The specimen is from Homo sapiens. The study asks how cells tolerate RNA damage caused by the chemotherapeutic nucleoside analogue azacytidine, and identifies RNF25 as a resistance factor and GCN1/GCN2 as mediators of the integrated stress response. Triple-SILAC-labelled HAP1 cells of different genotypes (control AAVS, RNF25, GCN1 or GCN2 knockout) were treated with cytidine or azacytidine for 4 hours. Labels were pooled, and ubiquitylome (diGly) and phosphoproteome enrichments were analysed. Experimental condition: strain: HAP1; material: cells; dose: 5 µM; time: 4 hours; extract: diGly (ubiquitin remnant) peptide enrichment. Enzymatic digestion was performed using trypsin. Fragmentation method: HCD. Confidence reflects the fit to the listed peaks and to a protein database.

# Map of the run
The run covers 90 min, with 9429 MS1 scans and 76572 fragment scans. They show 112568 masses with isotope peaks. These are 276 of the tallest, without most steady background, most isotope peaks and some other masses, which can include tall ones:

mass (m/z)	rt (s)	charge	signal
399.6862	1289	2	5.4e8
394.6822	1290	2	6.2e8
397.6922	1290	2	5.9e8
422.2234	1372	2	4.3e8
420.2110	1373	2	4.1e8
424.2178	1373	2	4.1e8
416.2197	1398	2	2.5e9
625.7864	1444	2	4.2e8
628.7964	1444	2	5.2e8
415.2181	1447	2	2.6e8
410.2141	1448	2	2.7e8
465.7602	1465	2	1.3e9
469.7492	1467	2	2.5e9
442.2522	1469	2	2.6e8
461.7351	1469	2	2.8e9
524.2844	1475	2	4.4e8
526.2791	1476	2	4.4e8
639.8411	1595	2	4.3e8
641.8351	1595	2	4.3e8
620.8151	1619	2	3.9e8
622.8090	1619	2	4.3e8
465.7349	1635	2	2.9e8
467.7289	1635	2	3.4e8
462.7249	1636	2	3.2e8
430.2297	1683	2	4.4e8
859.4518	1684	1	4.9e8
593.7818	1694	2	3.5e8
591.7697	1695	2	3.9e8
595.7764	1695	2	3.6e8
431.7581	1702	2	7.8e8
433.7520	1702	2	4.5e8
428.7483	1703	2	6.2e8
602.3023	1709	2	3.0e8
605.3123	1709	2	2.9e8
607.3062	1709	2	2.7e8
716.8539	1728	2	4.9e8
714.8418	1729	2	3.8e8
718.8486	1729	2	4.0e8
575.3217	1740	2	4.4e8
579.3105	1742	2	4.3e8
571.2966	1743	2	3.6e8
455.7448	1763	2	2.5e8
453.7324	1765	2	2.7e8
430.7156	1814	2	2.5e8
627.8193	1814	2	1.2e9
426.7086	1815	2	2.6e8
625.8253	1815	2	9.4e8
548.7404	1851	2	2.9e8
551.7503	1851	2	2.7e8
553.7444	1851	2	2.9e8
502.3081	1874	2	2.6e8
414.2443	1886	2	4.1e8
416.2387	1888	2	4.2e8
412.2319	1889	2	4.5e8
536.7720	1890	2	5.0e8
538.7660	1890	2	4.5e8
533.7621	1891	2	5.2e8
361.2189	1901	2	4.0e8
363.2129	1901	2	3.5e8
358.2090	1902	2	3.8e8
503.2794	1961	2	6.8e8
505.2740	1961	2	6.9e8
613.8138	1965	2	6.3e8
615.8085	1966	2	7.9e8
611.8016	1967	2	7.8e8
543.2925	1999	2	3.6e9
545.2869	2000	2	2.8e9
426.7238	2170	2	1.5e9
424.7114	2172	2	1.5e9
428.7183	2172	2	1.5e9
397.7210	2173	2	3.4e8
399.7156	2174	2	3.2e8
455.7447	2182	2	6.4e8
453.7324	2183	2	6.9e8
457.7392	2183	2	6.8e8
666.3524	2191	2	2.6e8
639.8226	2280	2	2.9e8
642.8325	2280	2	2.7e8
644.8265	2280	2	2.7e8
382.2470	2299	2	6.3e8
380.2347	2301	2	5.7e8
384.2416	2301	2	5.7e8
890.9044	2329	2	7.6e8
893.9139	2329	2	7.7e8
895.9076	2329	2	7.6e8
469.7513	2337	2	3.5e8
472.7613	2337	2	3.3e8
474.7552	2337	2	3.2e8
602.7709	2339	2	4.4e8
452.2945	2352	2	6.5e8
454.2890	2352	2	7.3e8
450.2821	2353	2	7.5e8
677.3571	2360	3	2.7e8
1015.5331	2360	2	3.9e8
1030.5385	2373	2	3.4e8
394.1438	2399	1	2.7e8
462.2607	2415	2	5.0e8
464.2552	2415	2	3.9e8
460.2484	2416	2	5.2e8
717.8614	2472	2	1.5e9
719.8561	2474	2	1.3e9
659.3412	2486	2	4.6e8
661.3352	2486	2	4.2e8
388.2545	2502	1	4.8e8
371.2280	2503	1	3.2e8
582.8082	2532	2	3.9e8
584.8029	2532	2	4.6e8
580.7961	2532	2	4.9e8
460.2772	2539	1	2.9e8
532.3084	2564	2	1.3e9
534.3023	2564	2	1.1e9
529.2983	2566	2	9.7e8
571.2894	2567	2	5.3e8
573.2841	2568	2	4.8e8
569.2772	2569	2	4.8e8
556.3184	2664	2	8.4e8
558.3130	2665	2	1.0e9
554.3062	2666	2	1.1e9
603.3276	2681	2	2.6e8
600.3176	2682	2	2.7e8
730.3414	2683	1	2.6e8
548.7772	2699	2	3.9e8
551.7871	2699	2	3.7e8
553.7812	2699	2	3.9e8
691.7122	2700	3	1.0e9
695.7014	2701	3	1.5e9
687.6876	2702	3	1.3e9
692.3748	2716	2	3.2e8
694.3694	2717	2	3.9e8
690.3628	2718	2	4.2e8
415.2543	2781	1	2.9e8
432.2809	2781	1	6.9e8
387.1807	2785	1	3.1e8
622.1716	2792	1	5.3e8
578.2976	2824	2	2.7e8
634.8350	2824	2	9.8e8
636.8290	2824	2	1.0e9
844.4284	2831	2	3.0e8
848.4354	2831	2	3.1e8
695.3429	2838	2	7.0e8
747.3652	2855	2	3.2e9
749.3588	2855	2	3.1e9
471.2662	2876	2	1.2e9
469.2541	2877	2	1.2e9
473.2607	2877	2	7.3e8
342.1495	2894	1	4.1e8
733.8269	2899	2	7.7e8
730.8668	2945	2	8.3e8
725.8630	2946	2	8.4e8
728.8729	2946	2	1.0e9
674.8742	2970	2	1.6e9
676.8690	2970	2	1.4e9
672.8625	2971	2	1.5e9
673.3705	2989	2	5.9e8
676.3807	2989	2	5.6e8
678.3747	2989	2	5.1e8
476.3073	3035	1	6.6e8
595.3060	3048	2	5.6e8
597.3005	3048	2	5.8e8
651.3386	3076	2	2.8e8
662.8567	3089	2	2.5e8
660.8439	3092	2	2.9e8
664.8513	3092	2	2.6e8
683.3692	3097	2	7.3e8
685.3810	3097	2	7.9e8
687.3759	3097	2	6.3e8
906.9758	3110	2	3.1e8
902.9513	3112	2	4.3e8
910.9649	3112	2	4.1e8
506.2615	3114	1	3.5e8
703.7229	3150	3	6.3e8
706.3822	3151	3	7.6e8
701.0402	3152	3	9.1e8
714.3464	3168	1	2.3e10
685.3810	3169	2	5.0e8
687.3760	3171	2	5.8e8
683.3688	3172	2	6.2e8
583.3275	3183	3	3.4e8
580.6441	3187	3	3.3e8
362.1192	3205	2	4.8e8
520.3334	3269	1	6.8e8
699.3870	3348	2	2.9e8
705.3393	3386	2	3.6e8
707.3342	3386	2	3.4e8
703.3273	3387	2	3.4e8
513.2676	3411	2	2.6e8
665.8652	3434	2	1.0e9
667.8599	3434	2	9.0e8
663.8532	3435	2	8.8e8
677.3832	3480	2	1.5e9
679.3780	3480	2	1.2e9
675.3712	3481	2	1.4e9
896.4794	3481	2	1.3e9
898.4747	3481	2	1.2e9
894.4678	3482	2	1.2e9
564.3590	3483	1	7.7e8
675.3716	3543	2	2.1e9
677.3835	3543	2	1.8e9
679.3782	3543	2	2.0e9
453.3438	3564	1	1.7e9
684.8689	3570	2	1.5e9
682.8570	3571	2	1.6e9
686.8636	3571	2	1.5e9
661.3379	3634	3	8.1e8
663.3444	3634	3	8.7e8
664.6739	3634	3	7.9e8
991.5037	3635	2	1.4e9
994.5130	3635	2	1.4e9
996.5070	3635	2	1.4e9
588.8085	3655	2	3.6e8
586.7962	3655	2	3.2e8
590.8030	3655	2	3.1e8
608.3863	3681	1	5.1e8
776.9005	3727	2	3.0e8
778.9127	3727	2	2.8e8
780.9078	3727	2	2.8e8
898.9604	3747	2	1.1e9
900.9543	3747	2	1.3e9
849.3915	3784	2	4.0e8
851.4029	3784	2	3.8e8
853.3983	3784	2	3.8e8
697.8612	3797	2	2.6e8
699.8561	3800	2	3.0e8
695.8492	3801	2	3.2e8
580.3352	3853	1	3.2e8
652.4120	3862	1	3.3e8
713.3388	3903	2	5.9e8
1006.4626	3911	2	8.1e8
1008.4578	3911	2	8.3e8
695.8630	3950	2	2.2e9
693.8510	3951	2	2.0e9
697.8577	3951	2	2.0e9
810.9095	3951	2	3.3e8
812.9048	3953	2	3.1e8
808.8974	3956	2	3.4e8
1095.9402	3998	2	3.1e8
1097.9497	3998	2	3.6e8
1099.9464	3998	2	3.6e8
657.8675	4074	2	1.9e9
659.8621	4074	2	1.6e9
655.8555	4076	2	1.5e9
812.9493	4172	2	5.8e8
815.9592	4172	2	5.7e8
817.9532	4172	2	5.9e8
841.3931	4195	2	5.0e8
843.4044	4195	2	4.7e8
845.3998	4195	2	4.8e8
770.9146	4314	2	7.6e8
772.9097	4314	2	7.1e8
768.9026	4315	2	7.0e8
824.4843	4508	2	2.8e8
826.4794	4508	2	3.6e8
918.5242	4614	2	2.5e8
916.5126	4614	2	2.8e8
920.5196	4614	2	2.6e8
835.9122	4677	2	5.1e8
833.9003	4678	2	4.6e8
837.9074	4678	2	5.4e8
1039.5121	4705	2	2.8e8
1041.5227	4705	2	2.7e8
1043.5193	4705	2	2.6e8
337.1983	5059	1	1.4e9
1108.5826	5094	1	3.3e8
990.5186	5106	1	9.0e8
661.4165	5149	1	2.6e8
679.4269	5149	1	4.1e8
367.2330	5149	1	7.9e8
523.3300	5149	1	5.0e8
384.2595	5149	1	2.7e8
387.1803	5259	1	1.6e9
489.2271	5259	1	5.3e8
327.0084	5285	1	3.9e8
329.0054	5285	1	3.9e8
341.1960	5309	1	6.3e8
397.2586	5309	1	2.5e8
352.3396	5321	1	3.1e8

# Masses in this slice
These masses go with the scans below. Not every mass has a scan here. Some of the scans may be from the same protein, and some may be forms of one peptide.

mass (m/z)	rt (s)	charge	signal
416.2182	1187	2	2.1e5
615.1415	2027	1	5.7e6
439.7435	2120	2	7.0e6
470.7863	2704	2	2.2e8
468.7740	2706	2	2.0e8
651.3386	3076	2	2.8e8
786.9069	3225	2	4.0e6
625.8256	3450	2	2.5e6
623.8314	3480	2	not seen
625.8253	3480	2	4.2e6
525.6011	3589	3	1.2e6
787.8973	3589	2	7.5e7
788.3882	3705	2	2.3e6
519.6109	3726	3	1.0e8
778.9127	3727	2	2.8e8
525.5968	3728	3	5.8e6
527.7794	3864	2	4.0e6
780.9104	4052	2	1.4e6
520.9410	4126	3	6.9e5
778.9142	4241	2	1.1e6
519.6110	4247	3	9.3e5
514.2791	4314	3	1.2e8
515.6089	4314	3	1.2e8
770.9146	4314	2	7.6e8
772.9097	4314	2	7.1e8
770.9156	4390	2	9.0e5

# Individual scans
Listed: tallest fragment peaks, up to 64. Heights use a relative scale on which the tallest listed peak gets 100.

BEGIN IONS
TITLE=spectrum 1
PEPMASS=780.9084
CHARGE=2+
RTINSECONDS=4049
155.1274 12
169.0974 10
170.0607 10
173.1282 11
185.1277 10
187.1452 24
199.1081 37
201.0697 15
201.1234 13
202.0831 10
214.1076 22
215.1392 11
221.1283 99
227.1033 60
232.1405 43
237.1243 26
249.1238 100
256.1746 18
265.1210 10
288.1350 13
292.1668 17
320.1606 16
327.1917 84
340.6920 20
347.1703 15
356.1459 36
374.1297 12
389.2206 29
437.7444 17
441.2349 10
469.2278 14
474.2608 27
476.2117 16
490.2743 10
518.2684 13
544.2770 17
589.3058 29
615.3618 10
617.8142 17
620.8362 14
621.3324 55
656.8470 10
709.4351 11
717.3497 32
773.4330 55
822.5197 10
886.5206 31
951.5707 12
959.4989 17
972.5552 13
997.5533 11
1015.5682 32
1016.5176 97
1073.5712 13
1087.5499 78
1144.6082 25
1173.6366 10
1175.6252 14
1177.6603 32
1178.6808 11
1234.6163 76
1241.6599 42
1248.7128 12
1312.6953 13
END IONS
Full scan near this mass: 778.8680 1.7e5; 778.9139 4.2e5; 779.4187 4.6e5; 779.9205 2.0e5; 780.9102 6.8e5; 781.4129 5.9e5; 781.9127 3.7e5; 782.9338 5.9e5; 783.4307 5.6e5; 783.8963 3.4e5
Peptide call: TFAPEEISAM(ox)VLTK(+8) (99%)
Peak labels: [(155.1274, "y1"), (256.1746, "y2"), (615.3618, "y5"), (773.4330, "y7"), (886.5206, "y8"), (1015.5682, "y9"), (1144.6082, "y10"), (1241.6599, "y11"), (621.3324, "y11++"), (1312.6953, "y12"), (656.8470, "y12++"), (249.1238, "b2"), (320.1606, "b3"), (709.4351, "y7-CH4SO"), (822.5197, "y8-CH4SO"), (997.5533, "y9-H2O"), (1177.6603, "y11-CH4SO"), (221.1283, "a2"), (292.1668, "a3"), (356.1459, "int. PEE"), (469.2278, "int. PEEI")]

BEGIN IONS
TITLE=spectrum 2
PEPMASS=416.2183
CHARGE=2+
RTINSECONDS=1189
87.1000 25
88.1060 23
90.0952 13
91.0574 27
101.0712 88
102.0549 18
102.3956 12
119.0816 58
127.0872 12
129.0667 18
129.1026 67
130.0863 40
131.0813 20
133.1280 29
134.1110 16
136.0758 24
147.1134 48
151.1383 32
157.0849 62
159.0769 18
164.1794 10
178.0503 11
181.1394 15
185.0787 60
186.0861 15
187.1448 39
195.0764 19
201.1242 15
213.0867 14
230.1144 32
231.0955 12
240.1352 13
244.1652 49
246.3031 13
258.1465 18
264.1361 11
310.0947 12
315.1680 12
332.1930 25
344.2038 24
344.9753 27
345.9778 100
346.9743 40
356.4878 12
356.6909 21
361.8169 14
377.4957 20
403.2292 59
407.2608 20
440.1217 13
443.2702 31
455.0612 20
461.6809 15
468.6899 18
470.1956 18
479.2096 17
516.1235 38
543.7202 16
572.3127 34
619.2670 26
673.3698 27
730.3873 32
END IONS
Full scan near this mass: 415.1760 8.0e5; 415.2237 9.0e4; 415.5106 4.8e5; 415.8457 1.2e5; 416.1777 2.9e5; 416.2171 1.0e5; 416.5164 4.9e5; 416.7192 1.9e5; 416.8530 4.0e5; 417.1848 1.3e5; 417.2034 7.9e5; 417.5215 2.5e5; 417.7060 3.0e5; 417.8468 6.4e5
Peptide call: TGTEVYR(+6) (90%)
Peak labels: [(181.1394, "y1"), (344.2038, "y2"), (443.2702, "y3"), (572.3127, "y4"), (673.3698, "y5"), (730.3873, "y6"), (159.0769, "b2"), (356.6909, "y6-H2O++"), (131.0813, "a2"), (102.0549, "immonium E"), (136.0758, "immonium Y")]

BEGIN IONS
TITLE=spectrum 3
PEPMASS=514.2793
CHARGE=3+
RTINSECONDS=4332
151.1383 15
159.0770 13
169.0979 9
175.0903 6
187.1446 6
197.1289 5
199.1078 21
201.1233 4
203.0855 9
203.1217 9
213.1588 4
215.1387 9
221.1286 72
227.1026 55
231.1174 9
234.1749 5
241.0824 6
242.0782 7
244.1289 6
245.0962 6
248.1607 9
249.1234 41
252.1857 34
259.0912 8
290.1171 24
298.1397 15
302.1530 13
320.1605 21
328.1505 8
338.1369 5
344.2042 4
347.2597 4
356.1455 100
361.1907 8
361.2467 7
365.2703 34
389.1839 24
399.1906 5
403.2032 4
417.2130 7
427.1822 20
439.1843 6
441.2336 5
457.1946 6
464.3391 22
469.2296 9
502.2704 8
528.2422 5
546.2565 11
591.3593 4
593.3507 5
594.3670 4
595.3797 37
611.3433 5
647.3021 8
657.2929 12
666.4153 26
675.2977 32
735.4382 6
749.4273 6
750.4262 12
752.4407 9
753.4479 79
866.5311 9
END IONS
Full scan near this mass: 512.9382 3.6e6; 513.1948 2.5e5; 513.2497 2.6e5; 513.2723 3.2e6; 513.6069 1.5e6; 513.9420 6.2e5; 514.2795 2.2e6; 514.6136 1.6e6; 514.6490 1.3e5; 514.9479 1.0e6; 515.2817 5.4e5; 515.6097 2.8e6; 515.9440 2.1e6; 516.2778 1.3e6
Compared with scan 1, this peptide measures about 19.99 Da lighter. Shared peaks include that scan's b2 and b3. Moved by the same mass, divided by the ion's charge: scan 1's y5 to 595.3797, y7 to 753.4479, y8 to 866.5311, y11++ to 611.3433.
Peptide call: TFAPEEISAMVLTK(+4) (99%)
Peak labels: [(151.1383, "y1"), (252.1857, "y2"), (365.2703, "y3"), (464.3391, "y4"), (595.3797, "y5"), (666.4153, "y6"), (753.4479, "y7"), (866.5311, "y8"), (611.3433, "y11++"), (249.1234, "b2"), (320.1605, "b3"), (417.2130, "b4"), (546.2565, "b5"), (675.2977, "b6"), (234.1749, "y2-H2O"), (347.2597, "y3-H2O"), (735.4382, "y7-H2O"), (302.1530, "b3-H2O"), (528.2422, "b5-H2O"), (657.2929, "b6-H2O"), (221.1286, "a2"), (647.3021, "a6"), (159.0770, "int. SA"), (169.0979, "int. AP"), (175.0903, "int. AM-CO"), (187.1446, "int. LT-CO"), (197.1289, "int. LT-H2O"), (199.1078, "int. PE-CO"), (201.1233, "int. IS"), (203.0855, "int. AM"), (203.1217, "int. MV-CO"), (213.1588, "int. VL"), (215.1387, "int. LT"), (227.1026, "int. PE"), (231.1174, "int. MV"), (241.0824, "int. EE-H2O"), (259.0912, "int. EE"), (290.1171, "int. SAM"), (298.1397, "int. APE"), (338.1369, "int. PEE-H2O"), (356.1455, "int. PEE"), (389.1839, "int. SAMV"), (403.2032, "int. ISAM"), (427.1822, "int. APEE"), (469.2296, "int. PEEI")]

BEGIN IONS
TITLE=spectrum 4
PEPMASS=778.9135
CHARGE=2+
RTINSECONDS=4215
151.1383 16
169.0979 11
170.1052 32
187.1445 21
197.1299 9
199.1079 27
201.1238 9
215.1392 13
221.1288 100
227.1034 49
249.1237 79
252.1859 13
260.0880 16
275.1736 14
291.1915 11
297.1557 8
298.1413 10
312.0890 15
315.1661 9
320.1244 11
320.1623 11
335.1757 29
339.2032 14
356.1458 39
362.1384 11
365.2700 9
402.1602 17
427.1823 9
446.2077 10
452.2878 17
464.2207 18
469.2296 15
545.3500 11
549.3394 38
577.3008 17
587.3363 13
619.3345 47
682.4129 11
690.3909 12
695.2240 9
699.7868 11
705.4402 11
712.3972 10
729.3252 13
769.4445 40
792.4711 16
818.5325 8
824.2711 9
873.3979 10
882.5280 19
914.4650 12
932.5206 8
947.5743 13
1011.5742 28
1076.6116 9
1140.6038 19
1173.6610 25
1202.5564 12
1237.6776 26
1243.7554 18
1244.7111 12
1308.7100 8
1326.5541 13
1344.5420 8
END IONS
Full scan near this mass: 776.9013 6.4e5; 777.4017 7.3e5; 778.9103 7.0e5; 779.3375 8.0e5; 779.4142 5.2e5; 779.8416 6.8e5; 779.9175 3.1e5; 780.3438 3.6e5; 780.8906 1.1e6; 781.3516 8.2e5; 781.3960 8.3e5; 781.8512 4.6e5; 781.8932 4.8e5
Against scan 3, the neutral mass is about 16.00 Da heavier. Recurring here: that scan's b2, b3, y1, y2 and y3. Shifted by that mass, divided by the ion's charge: that scan's y6 to 682.4129, y7 to 769.4445, y8 to 882.5280, y11++ to 619.3345.
Peptide call: TFAPEEISAM(ox)VLTK(+4) (99%)
Peak labels: [(151.1383, "y1"), (252.1859, "y2"), (365.2700, "y3"), (682.4129, "y6"), (769.4445, "y7"), (882.5280, "y8"), (1011.5742, "y9"), (1140.6038, "y10"), (1237.6776, "y11"), (619.3345, "y11++"), (1308.7100, "y12"), (249.1237, "b2"), (320.1623, "b3"), (818.5325, "y8-CH4SO"), (947.5743, "y9-CH4SO"), (1076.6116, "y10-CH4SO"), (587.3363, "y11-CH4SO++"), (1244.7111, "y12-CH4SO"), (221.1288, "a2"), (298.1413, "int. APE"), (356.1458, "int. PEE"), (427.1823, "int. APEE"), (469.2296, "int. PEEI")]

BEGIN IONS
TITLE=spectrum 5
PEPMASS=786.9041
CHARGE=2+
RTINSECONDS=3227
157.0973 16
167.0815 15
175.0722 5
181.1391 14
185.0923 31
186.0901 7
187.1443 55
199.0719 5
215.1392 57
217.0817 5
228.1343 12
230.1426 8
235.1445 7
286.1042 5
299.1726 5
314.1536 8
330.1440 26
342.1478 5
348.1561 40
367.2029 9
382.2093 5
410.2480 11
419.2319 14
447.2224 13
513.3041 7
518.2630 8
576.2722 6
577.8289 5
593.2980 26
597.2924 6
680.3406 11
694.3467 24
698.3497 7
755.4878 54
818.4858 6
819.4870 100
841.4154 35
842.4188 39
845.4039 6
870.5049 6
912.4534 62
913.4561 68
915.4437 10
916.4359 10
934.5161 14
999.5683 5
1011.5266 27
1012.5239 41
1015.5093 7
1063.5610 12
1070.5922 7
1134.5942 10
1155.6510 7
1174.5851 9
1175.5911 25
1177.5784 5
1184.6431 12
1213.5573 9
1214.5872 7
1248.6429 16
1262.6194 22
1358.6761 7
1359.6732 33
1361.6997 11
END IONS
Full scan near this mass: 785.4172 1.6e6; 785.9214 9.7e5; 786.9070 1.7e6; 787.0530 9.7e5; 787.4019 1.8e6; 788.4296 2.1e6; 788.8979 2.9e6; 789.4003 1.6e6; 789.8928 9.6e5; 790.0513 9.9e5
Peptide call: ITPSYVAFTPEGER(+6) (99%)
Peak labels: [(181.1391, "y1"), (367.2029, "y3"), (593.2980, "y5"), (694.3467, "y6"), (841.4154, "y7"), (912.4534, "y8"), (1011.5266, "y9"), (1174.5851, "y10"), (1358.6761, "y12"), (215.1392, "b2"), (576.2722, "y5-NH3"), (187.1443, "a2"), (330.1440, "int. PSY-H2O"), (348.1561, "int. PSY"), (419.2319, "int. VAFT"), (447.2224, "int. PSYV"), (518.2630, "int. PSYVA"), (913.4561, "y8 13C")]

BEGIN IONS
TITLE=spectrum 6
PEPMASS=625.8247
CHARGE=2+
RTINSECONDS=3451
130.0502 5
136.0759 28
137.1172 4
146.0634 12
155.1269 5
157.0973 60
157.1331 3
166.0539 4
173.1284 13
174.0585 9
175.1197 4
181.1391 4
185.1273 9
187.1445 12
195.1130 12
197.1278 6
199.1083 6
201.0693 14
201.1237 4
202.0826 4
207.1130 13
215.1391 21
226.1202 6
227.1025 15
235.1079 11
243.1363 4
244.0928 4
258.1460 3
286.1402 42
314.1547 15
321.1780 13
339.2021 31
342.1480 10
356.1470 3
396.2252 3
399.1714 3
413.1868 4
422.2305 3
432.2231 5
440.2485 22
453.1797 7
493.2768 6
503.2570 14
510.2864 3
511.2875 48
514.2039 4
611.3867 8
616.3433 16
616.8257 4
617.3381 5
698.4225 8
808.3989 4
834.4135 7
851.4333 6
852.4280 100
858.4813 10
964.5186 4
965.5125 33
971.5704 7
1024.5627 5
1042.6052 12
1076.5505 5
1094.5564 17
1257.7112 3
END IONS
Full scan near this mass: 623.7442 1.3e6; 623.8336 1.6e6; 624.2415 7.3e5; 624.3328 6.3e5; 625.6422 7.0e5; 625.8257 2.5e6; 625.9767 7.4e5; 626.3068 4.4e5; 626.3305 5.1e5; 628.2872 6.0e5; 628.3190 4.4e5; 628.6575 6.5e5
Peptide call: GVEIC[+125.0477]IATPGR[+10.0083] (90%)
Peak labels: [(185.1273, "y1"), (339.2021, "y3"), (440.2485, "y4"), (511.2875, "y5"), (852.4280, "y7"), (965.5125, "y8"), (1094.5564, "y9"), (157.0973, "b2"), (286.1402, "b3"), (493.2768, "y5-H2O"), (834.4135, "y7-H2O"), (1076.5505, "y9-H2O"), (258.1460, "a3"), (616.8257, "p-H2O++"), (199.1083, "int. TP"), (215.1391, "int. EI-CO"), (243.1363, "int. EI"), (314.1547, "int. IC[+125.0477]-CO"), (342.1480, "int. IC[+125.0477]"), (413.1868, "int. C[+125.0477]IA")]

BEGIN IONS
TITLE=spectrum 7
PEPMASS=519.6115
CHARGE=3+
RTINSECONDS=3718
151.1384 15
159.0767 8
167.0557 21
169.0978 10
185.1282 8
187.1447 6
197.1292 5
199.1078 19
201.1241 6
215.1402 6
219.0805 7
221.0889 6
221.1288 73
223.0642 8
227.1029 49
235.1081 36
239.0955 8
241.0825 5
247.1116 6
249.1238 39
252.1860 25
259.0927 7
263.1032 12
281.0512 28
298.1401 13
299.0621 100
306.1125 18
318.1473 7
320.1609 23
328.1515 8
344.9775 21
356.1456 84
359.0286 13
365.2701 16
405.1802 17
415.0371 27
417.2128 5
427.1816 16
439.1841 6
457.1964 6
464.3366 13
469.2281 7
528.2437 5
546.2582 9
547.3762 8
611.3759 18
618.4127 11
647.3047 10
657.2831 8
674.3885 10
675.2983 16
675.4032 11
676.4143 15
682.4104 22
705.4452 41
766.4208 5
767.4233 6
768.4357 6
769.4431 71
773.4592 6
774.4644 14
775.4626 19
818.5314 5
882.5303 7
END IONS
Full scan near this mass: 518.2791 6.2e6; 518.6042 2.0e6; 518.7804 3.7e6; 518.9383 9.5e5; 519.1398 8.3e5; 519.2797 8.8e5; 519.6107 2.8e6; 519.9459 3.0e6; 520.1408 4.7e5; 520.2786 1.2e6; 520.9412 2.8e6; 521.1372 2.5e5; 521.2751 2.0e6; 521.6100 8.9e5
The same neutral mass as scan 4, at another charge, but 8 min earlier. Recurring here: that scan's b2, b3, y1, y2, y3, y6, y7 and y8.
Peptide call: TFAPEEISAM(ox)VLTK(+4) (99%)
Peak labels: [(151.1384, "y1"), (252.1860, "y2"), (365.2701, "y3"), (464.3366, "y4"), (611.3759, "y5"), (682.4104, "y6"), (769.4431, "y7"), (882.5303, "y8"), (249.1238, "b2"), (320.1609, "b3"), (417.2128, "b4"), (546.2582, "b5"), (675.2983, "b6"), (547.3762, "y5-CH4SO"), (618.4127, "y6-CH4SO"), (705.4452, "y7-CH4SO"), (818.5314, "y8-CH4SO"), (528.2437, "b5-H2O"), (657.2831, "b6-H2O"), (221.1288, "a2"), (647.3047, "a6"), (298.1401, "int. APE"), (306.1125, "int. SAM(ox)"), (318.1473, "int. AM(ox)V"), (356.1456, "int. PEE"), (405.1802, "int. SAM(ox)V"), (427.1816, "int. APEE"), (469.2281, "int. PEEI")]

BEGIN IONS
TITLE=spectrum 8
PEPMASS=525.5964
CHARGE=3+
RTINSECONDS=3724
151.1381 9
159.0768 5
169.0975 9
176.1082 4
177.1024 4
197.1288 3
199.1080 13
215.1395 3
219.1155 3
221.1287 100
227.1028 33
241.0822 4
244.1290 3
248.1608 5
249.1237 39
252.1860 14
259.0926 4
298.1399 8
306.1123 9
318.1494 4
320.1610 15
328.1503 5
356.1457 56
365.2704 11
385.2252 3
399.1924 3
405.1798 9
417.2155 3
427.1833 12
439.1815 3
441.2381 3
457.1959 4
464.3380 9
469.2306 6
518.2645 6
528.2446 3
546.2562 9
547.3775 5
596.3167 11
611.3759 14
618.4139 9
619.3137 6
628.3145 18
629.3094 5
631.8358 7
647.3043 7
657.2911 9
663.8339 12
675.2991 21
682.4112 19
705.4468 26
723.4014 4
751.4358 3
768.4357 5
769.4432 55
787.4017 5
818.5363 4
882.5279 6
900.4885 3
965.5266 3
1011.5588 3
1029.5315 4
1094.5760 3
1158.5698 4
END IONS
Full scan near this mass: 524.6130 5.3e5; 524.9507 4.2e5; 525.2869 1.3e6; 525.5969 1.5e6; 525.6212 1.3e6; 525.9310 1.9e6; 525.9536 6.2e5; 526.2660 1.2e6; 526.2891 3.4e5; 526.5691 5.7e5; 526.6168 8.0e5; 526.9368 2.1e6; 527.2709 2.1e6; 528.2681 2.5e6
Peptide call: not identified

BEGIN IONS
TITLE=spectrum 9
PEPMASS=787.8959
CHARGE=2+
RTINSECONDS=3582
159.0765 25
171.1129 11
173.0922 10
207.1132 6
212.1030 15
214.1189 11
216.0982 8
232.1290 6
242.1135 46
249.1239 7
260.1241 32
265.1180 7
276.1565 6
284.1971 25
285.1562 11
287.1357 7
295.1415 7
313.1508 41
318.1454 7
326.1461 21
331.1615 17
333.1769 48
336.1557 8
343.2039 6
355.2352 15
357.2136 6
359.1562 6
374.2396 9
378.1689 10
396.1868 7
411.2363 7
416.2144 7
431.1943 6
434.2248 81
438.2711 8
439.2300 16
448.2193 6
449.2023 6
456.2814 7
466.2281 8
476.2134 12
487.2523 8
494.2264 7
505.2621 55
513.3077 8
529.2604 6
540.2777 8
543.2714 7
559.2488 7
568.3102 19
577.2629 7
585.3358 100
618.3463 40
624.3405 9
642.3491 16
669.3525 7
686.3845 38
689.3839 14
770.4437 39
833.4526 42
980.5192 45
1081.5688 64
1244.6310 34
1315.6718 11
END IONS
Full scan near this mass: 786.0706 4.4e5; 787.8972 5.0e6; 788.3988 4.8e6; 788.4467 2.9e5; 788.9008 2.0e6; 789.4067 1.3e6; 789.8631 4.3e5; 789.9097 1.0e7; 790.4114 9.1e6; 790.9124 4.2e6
Peptide call: TGTAYTFFTPNNIK (99%)
Peak labels: [(374.2396, "y3"), (585.3358, "y5"), (686.3845, "y6"), (833.4526, "y7"), (980.5192, "y8"), (1081.5688, "y9"), (1244.6310, "y10"), (1315.6718, "y11"), (159.0765, "b2"), (260.1241, "b3"), (331.1615, "b4"), (494.2264, "b5"), (357.2136, "y3-NH3"), (568.3102, "y5-NH3"), (669.3525, "y6-NH3"), (242.1135, "b3-H2O"), (313.1508, "b4-H2O"), (476.2134, "b5-H2O"), (577.2629, "b6-H2O"), (232.1290, "a3"), (466.2281, "a5"), (173.0922, "int. TA"), (212.1030, "int. PN"), (249.1239, "int. TF"), (265.1180, "int. YT"), (318.1454, "int. TAY-H2O"), (326.1461, "int. PNN"), (336.1557, "int. TAY"), (439.2300, "int. PNNI")]

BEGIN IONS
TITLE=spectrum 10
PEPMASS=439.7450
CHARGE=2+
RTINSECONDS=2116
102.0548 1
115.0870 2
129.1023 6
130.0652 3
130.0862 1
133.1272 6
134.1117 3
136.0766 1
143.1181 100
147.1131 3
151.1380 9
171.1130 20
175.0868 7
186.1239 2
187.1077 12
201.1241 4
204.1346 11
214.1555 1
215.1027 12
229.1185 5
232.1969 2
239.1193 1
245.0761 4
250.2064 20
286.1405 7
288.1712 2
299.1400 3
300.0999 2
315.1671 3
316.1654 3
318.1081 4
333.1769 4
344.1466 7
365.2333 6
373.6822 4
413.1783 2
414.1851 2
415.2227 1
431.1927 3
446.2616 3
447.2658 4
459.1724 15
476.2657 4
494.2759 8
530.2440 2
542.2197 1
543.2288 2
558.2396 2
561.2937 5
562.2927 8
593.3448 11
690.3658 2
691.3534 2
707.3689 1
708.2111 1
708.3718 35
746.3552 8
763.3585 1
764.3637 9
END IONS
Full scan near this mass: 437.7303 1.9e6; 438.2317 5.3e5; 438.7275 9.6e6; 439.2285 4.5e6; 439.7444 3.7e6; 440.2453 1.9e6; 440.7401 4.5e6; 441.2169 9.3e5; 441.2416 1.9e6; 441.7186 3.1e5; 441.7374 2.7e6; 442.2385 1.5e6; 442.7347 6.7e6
Peptide call: GLDVEDVK(+4) (99%)
Peak labels: [(151.1380, "y1"), (250.2064, "y2"), (365.2333, "y3"), (494.2759, "y4"), (593.3448, "y5"), (708.3718, "y6"), (171.1130, "b2"), (286.1405, "b3"), (133.1272, "y1-H2O"), (134.1117, "y1-NH3"), (232.1969, "y2-H2O"), (476.2657, "y4-H2O"), (288.1712, "y5-H2O++"), (690.3658, "y6-H2O"), (143.1181, "a2"), (187.1077, "int. DV-CO"), (201.1241, "int. LD-CO"), (215.1027, "int. DV"), (229.1185, "int. LD"), (245.0761, "int. ED"), (344.1466, "int. DVE"), (459.1724, "int. DVED"), (102.0548, "immonium E")]

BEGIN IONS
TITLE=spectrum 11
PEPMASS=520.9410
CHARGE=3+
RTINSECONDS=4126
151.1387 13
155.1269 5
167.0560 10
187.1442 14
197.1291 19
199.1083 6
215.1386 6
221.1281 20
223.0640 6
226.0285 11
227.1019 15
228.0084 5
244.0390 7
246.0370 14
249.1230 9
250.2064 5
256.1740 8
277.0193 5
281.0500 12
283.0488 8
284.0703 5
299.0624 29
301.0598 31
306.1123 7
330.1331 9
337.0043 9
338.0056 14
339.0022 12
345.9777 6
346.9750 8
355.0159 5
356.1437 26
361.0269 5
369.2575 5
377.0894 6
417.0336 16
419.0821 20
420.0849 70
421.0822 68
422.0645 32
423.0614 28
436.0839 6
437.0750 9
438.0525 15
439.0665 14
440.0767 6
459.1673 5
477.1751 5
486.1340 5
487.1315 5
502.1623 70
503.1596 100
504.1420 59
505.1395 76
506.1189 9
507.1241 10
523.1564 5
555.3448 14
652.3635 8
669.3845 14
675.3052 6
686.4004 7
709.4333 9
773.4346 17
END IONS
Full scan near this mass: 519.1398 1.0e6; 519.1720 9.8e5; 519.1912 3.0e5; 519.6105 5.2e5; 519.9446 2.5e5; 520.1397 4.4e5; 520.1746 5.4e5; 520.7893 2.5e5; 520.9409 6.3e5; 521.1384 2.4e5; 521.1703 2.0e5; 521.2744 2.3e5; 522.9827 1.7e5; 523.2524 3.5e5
The same neutral mass as scan 1, at another charge. Recurring here: that scan's b2, y1, y2 and y7.
Peptide call: TFAPEEISAM(ox)VLTK(+8) (70%)
Peak labels: [(155.1269, "y1"), (256.1740, "y2"), (369.2575, "y3"), (686.4004, "y6"), (773.4346, "y7"), (249.1230, "b2"), (675.3052, "b6"), (709.4333, "y7-CH4SO"), (221.1281, "a2")]

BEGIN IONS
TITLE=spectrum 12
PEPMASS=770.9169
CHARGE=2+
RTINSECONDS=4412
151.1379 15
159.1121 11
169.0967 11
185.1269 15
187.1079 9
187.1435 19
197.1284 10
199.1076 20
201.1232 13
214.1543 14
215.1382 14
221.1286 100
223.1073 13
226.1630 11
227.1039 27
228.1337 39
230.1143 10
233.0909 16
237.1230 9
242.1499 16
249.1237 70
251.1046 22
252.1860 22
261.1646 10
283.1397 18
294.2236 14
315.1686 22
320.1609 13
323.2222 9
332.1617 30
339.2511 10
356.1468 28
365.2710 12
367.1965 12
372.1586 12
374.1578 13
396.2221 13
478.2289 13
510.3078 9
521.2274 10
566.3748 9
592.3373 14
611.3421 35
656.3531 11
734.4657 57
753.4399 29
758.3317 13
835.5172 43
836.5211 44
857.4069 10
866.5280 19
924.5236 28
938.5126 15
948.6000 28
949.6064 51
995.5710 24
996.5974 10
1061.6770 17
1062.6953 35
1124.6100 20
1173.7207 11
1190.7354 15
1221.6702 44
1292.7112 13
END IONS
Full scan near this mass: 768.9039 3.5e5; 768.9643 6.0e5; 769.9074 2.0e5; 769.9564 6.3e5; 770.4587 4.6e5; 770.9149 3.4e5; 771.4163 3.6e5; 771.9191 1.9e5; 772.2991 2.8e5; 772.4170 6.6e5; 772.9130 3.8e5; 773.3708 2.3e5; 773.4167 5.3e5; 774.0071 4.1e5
Same neutral mass as scan 3, at another charge. Shared peaks include that scan's b2, b3, y1, y2, y3, y7, y8 and y11++.
Peptide call: TFAPEEISAMVLTK(+4) (99%)
Peak labels: [(151.1379, "y1"), (252.1860, "y2"), (365.2710, "y3"), (753.4399, "y7"), (866.5280, "y8"), (995.5710, "y9"), (1124.6100, "y10"), (1221.6702, "y11"), (611.3421, "y11++"), (1292.7112, "y12"), (249.1237, "b2"), (320.1609, "b3"), (857.4069, "b8-H2O"), (221.1286, "a2"), (356.1468, "int. PEE")]

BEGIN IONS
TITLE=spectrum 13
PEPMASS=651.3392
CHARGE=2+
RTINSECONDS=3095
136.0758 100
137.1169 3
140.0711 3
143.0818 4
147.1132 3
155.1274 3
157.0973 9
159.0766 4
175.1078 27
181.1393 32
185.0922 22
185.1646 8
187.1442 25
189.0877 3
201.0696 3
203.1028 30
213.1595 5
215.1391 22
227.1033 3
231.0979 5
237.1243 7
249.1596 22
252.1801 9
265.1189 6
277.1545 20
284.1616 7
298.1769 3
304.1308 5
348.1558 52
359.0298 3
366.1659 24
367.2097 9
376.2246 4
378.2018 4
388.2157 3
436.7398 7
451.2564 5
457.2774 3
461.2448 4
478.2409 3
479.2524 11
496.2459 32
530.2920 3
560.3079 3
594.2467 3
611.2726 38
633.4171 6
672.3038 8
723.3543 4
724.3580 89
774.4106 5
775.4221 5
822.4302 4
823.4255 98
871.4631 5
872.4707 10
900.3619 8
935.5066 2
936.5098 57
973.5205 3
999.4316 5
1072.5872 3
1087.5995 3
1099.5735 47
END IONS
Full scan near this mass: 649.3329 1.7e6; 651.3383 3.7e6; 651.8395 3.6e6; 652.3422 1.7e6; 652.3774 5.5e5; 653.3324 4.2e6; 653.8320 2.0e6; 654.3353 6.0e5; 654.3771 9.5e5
Peptide call: TTYLVLDEADR(+6) (99%)
Peak labels: [(181.1393, "y1"), (496.2459, "y4"), (611.2726, "y5"), (724.3580, "y6"), (823.4255, "y7"), (936.5098, "y8"), (1099.5735, "y9"), (203.1028, "b2"), (366.1659, "b3"), (479.2524, "b4"), (594.2467, "y5-NH3"), (185.0922, "b2-H2O"), (348.1558, "b3-H2O"), (461.2448, "b4-H2O"), (560.3079, "b5-H2O"), (175.1078, "a2"), (451.2564, "a4"), (185.1646, "int. LV-CO"), (213.1595, "int. LV"), (237.1243, "int. TY-CO"), (249.1596, "int. YL-CO"), (265.1189, "int. TY"), (277.1545, "int. YL"), (376.2246, "int. YLV"), (378.2018, "int. TYL"), (136.0758, "immonium Y")]

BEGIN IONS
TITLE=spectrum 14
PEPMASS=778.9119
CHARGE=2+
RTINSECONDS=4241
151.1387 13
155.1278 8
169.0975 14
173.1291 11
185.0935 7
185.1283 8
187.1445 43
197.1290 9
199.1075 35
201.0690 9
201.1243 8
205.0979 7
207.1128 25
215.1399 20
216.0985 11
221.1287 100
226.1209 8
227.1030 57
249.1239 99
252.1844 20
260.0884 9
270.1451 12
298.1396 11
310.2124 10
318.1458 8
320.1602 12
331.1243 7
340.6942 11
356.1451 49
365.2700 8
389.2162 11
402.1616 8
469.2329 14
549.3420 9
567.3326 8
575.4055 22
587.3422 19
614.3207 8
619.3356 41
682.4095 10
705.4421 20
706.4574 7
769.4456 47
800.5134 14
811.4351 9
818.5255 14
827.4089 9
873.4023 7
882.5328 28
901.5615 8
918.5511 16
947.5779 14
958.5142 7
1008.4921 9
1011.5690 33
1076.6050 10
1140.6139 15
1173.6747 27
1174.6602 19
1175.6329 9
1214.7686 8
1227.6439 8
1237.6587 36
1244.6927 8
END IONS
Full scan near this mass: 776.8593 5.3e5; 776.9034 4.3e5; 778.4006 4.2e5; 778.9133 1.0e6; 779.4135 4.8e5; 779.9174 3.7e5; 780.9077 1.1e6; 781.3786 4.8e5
Same precursor as scan 4 and at about the same time. Shared peaks include that scan's y3, y6, y7, y8, y9, y10, y11 and y11++.
Peptide call: TFAPEEISAM(ox)VLTK(+4) (99%)
Peak labels: [(151.1387, "y1"), (252.1844, "y2"), (365.2700, "y3"), (682.4095, "y6"), (769.4456, "y7"), (882.5328, "y8"), (1011.5690, "y9"), (1140.6139, "y10"), (1237.6587, "y11"), (619.3356, "y11++"), (249.1239, "b2"), (320.1602, "b3"), (705.4421, "y7-CH4SO"), (818.5255, "y8-CH4SO"), (947.5779, "y9-CH4SO"), (1173.6747, "y11-CH4SO"), (221.1287, "a2"), (298.1396, "int. APE"), (318.1458, "int. AM(ox)V"), (356.1451, "int. PEE"), (469.2329, "int. PEEI")]

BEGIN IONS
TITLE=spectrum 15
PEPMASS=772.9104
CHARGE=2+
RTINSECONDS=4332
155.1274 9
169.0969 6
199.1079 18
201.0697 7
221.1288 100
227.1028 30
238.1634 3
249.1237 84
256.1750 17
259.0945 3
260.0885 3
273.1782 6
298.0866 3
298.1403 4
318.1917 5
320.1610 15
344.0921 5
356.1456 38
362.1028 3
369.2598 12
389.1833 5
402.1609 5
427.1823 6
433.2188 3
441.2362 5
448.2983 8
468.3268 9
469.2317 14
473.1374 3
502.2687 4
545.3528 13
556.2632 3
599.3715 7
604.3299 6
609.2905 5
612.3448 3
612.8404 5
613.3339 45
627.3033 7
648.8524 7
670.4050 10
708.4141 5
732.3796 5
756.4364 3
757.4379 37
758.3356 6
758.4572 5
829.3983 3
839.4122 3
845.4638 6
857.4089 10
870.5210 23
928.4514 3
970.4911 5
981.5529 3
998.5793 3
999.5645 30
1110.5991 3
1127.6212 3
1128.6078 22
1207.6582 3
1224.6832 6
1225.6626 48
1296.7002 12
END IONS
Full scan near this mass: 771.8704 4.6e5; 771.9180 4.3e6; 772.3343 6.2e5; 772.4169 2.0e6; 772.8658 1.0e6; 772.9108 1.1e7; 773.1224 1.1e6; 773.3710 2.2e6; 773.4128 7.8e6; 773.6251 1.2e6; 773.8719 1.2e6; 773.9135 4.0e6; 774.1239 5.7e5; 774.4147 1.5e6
Relative to scan 1, the neutral mass is about 16.00 Da lighter. Shared peaks include scan 1's b2, b3, y1 and y2. Shifted by that mass: that scan's y5 to 599.3715, y7 to 757.4379, y8 to 870.5210, y9 to 999.5645, y10 to 1128.6078.
Peptide call: TFAPEEISAMVLTK(+8) (99%)
Peak labels: [(155.1274, "y1"), (256.1750, "y2"), (369.2598, "y3"), (468.3268, "y4"), (599.3715, "y5"), (670.4050, "y6"), (757.4379, "y7"), (870.5210, "y8"), (999.5645, "y9"), (1128.6078, "y10"), (1225.6626, "y11"), (613.3339, "y11++"), (1296.7002, "y12"), (648.8524, "y12++"), (249.1237, "b2"), (320.1610, "b3"), (238.1634, "y2-H2O"), (981.5529, "y9-H2O"), (1110.5991, "y10-H2O"), (1207.6582, "y11-H2O"), (604.3299, "y11-H2O++"), (857.4089, "b8-H2O"), (221.1288, "a2"), (169.0969, "int. AP"), (199.1079, "int. PE-CO"), (227.1028, "int. PE"), (259.0945, "int. EE"), (298.1403, "int. APE"), (356.1456, "int. PEE"), (389.1833, "int. SAMV"), (427.1823, "int. APEE"), (469.2317, "int. PEEI"), (556.2632, "int. PEEIS"), (627.3033, "int. PEEISA")]

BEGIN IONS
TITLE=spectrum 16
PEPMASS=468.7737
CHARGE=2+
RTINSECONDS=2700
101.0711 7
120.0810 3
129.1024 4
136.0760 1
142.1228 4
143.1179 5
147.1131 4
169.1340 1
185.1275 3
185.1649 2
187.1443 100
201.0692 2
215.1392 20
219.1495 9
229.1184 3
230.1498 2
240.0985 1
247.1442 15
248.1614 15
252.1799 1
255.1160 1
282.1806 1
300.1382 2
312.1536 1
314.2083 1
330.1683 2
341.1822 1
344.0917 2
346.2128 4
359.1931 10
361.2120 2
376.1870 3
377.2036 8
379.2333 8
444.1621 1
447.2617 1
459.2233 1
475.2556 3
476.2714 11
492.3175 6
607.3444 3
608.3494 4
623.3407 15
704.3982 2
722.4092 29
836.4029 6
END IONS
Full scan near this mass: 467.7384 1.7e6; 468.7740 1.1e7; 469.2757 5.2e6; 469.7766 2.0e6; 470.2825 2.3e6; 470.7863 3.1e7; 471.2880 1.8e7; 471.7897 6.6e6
Peptide call: TIVFVETK (75%) / TLVFVETK (20%)
Peak labels (best match): [(147.1131, "y1"), (248.1614, "y2"), (377.2036, "y3"), (476.2714, "y4"), (623.3407, "y5"), (722.4092, "y6"), (215.1392, "b2"), (314.2083, "b3"), (129.1024, "y1-H2O"), (230.1498, "y2-H2O"), (359.1931, "y3-H2O"), (704.3982, "y6-H2O"), (187.1443, "a2"), (219.1495, "int. VF-CO"), (229.1184, "int. VE"), (247.1442, "int. VF"), (312.1536, "int. VET-H2O"), (330.1683, "int. VET"), (346.2128, "int. VFV"), (376.1870, "int. FVE"), (475.2556, "int. VFVE"), (120.0810, "immonium F")]

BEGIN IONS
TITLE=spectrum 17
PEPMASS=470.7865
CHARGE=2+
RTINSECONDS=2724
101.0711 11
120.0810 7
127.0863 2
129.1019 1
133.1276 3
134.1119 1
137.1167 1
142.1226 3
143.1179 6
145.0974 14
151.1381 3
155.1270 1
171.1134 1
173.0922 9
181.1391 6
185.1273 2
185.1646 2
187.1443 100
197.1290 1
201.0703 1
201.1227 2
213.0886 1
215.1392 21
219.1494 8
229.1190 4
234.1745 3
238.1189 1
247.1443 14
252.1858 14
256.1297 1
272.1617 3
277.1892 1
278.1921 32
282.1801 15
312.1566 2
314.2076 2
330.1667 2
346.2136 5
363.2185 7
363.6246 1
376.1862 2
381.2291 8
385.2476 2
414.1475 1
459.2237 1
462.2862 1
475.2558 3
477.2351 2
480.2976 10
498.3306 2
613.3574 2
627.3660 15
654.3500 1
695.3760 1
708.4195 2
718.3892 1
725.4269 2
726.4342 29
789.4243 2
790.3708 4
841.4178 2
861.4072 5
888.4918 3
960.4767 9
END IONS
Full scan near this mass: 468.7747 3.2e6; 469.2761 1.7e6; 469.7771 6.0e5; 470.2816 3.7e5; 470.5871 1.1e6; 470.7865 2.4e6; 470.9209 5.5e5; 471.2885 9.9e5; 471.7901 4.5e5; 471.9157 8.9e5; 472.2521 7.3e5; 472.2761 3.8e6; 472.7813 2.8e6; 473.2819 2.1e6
Peptide call: TIVFVETK(+4) (80%) / TLVFVETK(+4) (20%)
Peak labels (best match): [(151.1381, "y1"), (252.1858, "y2"), (381.2291, "y3"), (480.2976, "y4"), (627.3660, "y5"), (726.4342, "y6"), (215.1392, "b2"), (314.2076, "b3"), (133.1276, "y1-H2O"), (134.1119, "y1-NH3"), (234.1745, "y2-H2O"), (363.2185, "y3-H2O"), (462.2862, "y4-H2O"), (708.4195, "y6-H2O"), (197.1290, "b2-H2O"), (187.1443, "a2"), (201.1227, "int. VE-CO"), (219.1494, "int. VF-CO"), (229.1190, "int. VE"), (247.1443, "int. VF"), (312.1566, "int. VET-H2O"), (330.1667, "int. VET"), (346.2136, "int. VFV"), (376.1862, "int. FVE"), (475.2558, "int. VFVE"), (477.2351, "int. FVET"), (120.0810, "immonium F")]

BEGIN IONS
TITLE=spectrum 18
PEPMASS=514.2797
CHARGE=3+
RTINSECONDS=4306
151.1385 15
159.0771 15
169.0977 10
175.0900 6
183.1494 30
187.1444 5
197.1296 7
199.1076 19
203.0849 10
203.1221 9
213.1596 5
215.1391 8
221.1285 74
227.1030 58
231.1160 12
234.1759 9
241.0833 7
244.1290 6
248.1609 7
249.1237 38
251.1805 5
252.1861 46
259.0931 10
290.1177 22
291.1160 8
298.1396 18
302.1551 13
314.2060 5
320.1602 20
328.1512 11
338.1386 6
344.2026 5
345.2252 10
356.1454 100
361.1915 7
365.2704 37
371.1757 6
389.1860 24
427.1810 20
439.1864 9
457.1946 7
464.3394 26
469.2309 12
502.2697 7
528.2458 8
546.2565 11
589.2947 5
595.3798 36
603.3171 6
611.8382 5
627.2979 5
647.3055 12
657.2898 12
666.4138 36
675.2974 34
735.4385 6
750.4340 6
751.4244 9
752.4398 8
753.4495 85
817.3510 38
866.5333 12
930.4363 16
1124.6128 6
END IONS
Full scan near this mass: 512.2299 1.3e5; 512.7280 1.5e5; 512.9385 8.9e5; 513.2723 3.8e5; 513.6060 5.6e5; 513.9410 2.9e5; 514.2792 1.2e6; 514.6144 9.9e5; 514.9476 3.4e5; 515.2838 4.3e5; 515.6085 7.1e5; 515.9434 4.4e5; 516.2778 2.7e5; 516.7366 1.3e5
The same precursor as scan 3 and at about the same time. The peaks in common include scan 3's y1, y2, y3, y4, y5, y6, y7 and y8.
Peptide call: TFAPEEISAMVLTK(+4) (99%)
Peak labels: [(151.1385, "y1"), (252.1861, "y2"), (365.2704, "y3"), (464.3394, "y4"), (595.3798, "y5"), (666.4138, "y6"), (753.4495, "y7"), (866.5333, "y8"), (1124.6128, "y10"), (249.1237, "b2"), (320.1602, "b3"), (546.2565, "b5"), (675.2974, "b6"), (234.1759, "y2-H2O"), (735.4385, "y7-H2O"), (231.1160, "b2-H2O"), (528.2458, "b5-H2O"), (657.2898, "b6-H2O"), (221.1285, "a2"), (647.3055, "a6"), (159.0771, "int. SA"), (169.0977, "int. AP"), (175.0900, "int. AM-CO"), (187.1444, "int. LT-CO"), (197.1296, "int. LT-H2O"), (199.1076, "int. PE-CO"), (203.0849, "int. AM"), (213.1596, "int. VL"), (215.1391, "int. LT"), (227.1030, "int. PE"), (241.0833, "int. EE-H2O"), (259.0931, "int. EE"), (290.1177, "int. SAM"), (298.1396, "int. APE"), (302.1551, "int. AMV"), (314.2060, "int. VLT"), (344.2026, "int. MVL"), (356.1454, "int. PEE"), (389.1860, "int. SAMV"), (427.1810, "int. APEE"), (469.2309, "int. PEEI"), (627.2979, "int. PEEISA")]

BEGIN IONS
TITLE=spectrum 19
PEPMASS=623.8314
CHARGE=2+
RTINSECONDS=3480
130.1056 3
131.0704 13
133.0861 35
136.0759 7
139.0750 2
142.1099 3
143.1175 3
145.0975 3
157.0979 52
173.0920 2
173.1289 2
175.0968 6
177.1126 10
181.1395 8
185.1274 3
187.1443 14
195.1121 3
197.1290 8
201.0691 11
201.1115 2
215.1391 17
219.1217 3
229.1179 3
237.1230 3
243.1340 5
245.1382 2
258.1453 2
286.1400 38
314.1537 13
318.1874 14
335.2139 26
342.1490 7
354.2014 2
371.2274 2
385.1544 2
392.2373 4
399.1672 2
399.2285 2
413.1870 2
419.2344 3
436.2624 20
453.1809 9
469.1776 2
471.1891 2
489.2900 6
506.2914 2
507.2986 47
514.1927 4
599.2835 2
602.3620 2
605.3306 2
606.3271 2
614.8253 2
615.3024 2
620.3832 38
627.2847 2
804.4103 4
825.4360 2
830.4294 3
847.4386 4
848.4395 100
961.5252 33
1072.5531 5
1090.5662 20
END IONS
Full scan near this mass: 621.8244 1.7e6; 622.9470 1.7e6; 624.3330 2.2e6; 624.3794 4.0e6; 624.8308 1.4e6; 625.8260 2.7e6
Relative to scan 6, this peptide measures about 3.99 Da lighter. The peaks in common include that scan's b2 and b3. Shifted by that mass: scan 6's y1 to 181.1395, y3 to 335.2139, y4 to 436.2624, y5 to 507.2986, y7 to 848.4395.
Peptide call: GVEIC[+125.0477]IATPGR[+6.0201] (90%)
Peak labels: [(181.1395, "y1"), (335.2139, "y3"), (436.2624, "y4"), (507.2986, "y5"), (620.3832, "y6"), (848.4395, "y7"), (961.5252, "y8"), (1090.5662, "y9"), (157.0979, "b2"), (286.1400, "b3"), (399.2285, "b4"), (627.2847, "b5"), (318.1874, "y3-NH3"), (419.2344, "y4-NH3"), (489.2900, "y5-H2O"), (830.4294, "y7-H2O"), (1072.5531, "y9-H2O"), (258.1453, "a3"), (371.2274, "a4"), (599.2835, "a5"), (614.8253, "p-H2O++"), (145.0975, "int. AT-CO"), (173.0920, "int. AT"), (185.1274, "int. IA"), (215.1391, "int. EI-CO"), (229.1179, "int. VE"), (243.1340, "int. EI"), (314.1537, "int. IC[+125.0477]-CO"), (342.1490, "int. IC[+125.0477]"), (413.1870, "int. C[+125.0477]IA"), (453.1809, "int. EIC[+125.0477]-H2O"), (471.1891, "int. EIC[+125.0477]")]

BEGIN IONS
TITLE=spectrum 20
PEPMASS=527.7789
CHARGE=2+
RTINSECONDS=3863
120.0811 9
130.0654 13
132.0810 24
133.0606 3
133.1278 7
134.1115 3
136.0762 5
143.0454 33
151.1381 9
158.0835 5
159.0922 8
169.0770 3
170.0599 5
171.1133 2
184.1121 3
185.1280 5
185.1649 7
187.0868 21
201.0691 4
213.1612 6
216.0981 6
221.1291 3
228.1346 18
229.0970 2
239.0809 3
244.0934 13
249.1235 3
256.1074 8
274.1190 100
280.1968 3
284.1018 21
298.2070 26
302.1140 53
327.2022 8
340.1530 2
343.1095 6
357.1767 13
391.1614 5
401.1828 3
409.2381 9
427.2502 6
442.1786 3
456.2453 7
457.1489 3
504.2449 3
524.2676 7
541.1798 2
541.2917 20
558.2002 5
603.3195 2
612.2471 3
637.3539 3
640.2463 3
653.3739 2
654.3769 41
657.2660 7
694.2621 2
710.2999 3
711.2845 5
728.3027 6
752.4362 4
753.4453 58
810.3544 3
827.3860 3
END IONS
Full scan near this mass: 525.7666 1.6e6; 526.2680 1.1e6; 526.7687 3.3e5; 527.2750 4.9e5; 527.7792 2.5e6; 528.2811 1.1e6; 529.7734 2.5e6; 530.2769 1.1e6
Peptide call: DWVLNEFK(+4) (99%)
Peak labels: [(151.1381, "y1"), (298.2070, "y2"), (427.2502, "y3"), (541.2917, "y4"), (654.3769, "y5"), (753.4453, "y6"), (302.1140, "b2"), (401.1828, "b3"), (133.1278, "y1-H2O"), (134.1115, "y1-NH3"), (280.1968, "y2-H2O"), (409.2381, "y3-H2O"), (524.2676, "y4-NH3"), (637.3539, "y5-NH3"), (284.1018, "b2-H2O"), (274.1190, "a2"), (185.1649, "int. VL-CO"), (213.1612, "int. VL"), (216.0981, "int. NE-CO"), (228.1346, "int. LN"), (244.0934, "int. NE"), (327.2022, "int. VLN"), (357.1767, "int. LNE"), (391.1614, "int. NEF"), (456.2453, "int. VLNE"), (504.2449, "int. LNEF"), (120.0811, "immonium F"), (159.0922, "immonium W")]

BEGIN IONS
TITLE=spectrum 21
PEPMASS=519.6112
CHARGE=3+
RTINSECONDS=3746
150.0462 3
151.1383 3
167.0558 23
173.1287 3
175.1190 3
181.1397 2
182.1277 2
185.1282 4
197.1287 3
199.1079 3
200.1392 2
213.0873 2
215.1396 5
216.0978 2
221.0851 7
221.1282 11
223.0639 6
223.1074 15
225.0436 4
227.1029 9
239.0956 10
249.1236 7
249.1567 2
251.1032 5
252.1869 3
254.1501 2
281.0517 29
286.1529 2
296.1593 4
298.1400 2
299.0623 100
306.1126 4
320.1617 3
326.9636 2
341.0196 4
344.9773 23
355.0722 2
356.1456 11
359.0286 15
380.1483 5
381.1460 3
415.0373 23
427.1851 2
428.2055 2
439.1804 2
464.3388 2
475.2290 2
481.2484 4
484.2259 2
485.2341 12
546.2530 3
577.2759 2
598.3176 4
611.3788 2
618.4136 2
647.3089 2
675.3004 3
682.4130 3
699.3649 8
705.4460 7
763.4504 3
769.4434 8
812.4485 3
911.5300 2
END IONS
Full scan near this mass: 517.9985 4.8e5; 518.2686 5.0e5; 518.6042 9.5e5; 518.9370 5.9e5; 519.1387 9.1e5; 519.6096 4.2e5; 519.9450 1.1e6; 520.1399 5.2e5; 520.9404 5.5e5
The same neutral mass as scan 4, at another charge, but 8 min earlier. Shared peaks include scan 4's b2, b3, y1, y2, y6 and y7.
Peptide call: TFAPEEISAM(ox)VLTK(+4) (90%)
Peak labels: [(151.1383, "y1"), (252.1869, "y2"), (464.3388, "y4"), (611.3788, "y5"), (682.4130, "y6"), (769.4434, "y7"), (249.1236, "b2"), (320.1617, "b3"), (546.2530, "b5"), (675.3004, "b6"), (618.4136, "y6-CH4SO"), (705.4460, "y7-CH4SO"), (221.1282, "a2"), (647.3089, "a6")]

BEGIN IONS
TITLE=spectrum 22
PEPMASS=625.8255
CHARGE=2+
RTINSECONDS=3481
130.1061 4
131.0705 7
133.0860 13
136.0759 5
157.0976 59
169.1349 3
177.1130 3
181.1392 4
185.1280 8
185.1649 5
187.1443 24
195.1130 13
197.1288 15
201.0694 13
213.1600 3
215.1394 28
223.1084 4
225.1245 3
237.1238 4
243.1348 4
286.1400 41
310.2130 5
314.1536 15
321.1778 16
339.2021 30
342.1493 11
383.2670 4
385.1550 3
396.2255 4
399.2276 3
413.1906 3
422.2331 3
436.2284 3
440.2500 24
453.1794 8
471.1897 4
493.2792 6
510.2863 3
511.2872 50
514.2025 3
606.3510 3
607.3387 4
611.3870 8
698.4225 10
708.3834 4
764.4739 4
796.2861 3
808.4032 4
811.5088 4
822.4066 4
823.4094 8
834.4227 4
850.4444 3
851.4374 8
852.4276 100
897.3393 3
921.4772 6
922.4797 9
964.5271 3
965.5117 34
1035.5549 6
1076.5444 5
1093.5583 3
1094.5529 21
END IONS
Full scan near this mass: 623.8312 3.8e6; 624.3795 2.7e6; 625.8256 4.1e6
Same precursor as scan 6. The peaks in common include that scan's b3, y1, y3, y4, y5, y7, y8 and y9.
Peptide call: GVEIC[+125.0477]IATPGR[+10.0083] (90%)
Peak labels: [(185.1280, "y1"), (339.2021, "y3"), (440.2500, "y4"), (511.2872, "y5"), (852.4276, "y7"), (965.5117, "y8"), (1094.5529, "y9"), (157.0976, "b2"), (286.1400, "b3"), (399.2276, "b4"), (225.1245, "y2-NH3"), (493.2792, "y5-H2O"), (607.3387, "y6-NH3"), (834.4227, "y7-H2O"), (1076.5444, "y9-H2O"), (215.1394, "int. EI-CO"), (243.1348, "int. EI"), (314.1536, "int. IC[+125.0477]-CO"), (342.1493, "int. IC[+125.0477]"), (453.1794, "int. EIC[+125.0477]-H2O"), (471.1897, "int. EIC[+125.0477]")]

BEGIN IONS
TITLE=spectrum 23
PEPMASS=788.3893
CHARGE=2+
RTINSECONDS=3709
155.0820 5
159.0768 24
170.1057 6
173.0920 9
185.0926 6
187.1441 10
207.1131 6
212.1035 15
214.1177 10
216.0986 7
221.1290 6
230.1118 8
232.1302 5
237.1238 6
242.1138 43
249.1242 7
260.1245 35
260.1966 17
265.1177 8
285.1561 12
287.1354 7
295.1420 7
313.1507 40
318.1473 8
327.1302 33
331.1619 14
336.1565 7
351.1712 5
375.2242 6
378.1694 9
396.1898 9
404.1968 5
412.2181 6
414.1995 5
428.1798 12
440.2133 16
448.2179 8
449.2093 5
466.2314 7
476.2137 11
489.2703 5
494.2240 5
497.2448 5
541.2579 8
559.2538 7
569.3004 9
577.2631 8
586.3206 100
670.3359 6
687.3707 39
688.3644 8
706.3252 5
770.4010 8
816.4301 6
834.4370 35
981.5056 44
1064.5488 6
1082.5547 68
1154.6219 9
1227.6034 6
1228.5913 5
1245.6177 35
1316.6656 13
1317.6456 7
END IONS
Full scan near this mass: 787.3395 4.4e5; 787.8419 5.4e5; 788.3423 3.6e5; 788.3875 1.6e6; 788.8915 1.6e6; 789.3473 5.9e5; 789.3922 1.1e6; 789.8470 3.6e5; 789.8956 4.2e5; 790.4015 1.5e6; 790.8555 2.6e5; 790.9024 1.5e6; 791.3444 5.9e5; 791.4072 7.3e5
Relative to scan 9, this peptide measures about 0.99 Da heavier. The peaks in common include that scan's b2, b3, b4 and b5. Shifted by that mass: that scan's y3 to 375.2242, y5 to 586.3206, y6 to 687.3707, y7 to 834.4370, y8 to 981.5056.
Peptide call: TGTAYTFFTPNN(deam)IK (95%)
Peak labels: [(260.1966, "y2"), (375.2242, "y3"), (489.2703, "y4"), (586.3206, "y5"), (687.3707, "y6"), (834.4370, "y7"), (981.5056, "y8"), (1082.5547, "y9"), (1245.6177, "y10"), (1316.6656, "y11"), (159.0768, "b2"), (260.1245, "b3"), (331.1619, "b4"), (494.2240, "b5"), (670.3359, "y6-NH3"), (816.4301, "y7-H2O"), (1064.5488, "y9-H2O"), (1227.6034, "y10-H2O"), (1228.5913, "y10-NH3"), (242.1138, "b3-H2O"), (313.1507, "b4-H2O"), (476.2137, "b5-H2O"), (577.2631, "b6-H2O"), (232.1302, "a3"), (466.2314, "a5"), (155.0820, "int. TA-H2O"), (173.0920, "int. TA"), (212.1035, "int. PN"), (221.1290, "int. TF-CO"), (230.1118, "int. GTA"), (237.1238, "int. YT-CO"), (249.1242, "int. TF"), (265.1177, "int. YT"), (295.1420, "int. FF"), (318.1473, "int. TAY-H2O"), (327.1302, "int. PNN(deam)"), (336.1565, "int. TAY"), (396.1898, "int. TFF"), (428.1798, "int. TPNN(deam)"), (440.2133, "int. PNN(deam)I"), (559.2538, "int. YTFF")]

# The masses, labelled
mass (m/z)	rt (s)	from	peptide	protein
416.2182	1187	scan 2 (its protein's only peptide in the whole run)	TGTEVYR(+6)	CD36 (rests on one peptide)
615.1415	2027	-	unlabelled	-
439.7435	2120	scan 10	GLDVEDVK(+4)	DDX5 (or a close relative)
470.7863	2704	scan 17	TIVFVETK(+4) (I or L uncertain)	DDX5 (or a close relative)
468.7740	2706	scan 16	TIVFVETK (I or L uncertain)	DDX5 (or a close relative)
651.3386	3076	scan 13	TTYLVLDEADR(+6)	DDX5
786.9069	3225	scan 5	ITPSYVAFTPEGER(+6)	HSPA5
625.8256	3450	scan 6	GVEIC[+125.0477]IATPGR[+10.0083]	DDX5 (or a close relative)
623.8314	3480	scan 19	GVEIC[+125.0477]IATPGR[+6.0201]	DDX5 (or a close relative)
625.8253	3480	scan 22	GVEIC[+125.0477]IATPGR[+10.0083]	DDX5 (or a close relative)
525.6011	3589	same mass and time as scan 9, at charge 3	TGTAYTFFTPNNIK	DDX5
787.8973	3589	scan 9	TGTAYTFFTPNNIK	DDX5
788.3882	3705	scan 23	TGTAYTFFTPNN(deam)IK	DDX5
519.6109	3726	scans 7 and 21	TFAPEEISAM(ox)VLTK(+4)	HSPA5
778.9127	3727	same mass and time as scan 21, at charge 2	TFAPEEISAM(ox)VLTK(+4)	HSPA5
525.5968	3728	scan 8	unlabelled	-
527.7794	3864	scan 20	DWVLNEFK(+4)	DDX5
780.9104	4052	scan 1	TFAPEEISAM(ox)VLTK(+8)	HSPA5
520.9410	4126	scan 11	TFAPEEISAM(ox)VLTK(+8) (uncertain)	HSPA5, if the peptide is right
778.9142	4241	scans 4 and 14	TFAPEEISAM(ox)VLTK(+4)	HSPA5
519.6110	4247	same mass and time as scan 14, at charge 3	TFAPEEISAM(ox)VLTK(+4)	HSPA5
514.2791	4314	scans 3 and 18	TFAPEEISAMVLTK(+4)	HSPA5
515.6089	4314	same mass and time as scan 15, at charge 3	TFAPEEISAMVLTK(+8)	HSPA5
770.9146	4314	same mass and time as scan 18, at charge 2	TFAPEEISAMVLTK(+4)	HSPA5
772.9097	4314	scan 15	TFAPEEISAMVLTK(+8)	HSPA5
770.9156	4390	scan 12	TFAPEEISAMVLTK(+4)	HSPA5

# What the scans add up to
- Scans 1, 3, 4, 5, 7, 12, 14, 15, 18 and 21: 2 peptides of Endoplasmic reticulum chaperone BiP (HSPA5, P11021). These scans cover residues 61-74 and 139-152 of its 654 residues. Scan 11 may belong here too.
- Scans 6, 9, 10, 13, 16, 17, 19, 20, 22 and 23: 6 peptides of Probable ATP-dependent RNA helicase DDX5 (DDX5, P17844). These scans cover residues 217-227, 242-252, 344-351, 381-388, 404-411 and 438-451 of its 614 residues. 3 of the peptides could also come from a close relative.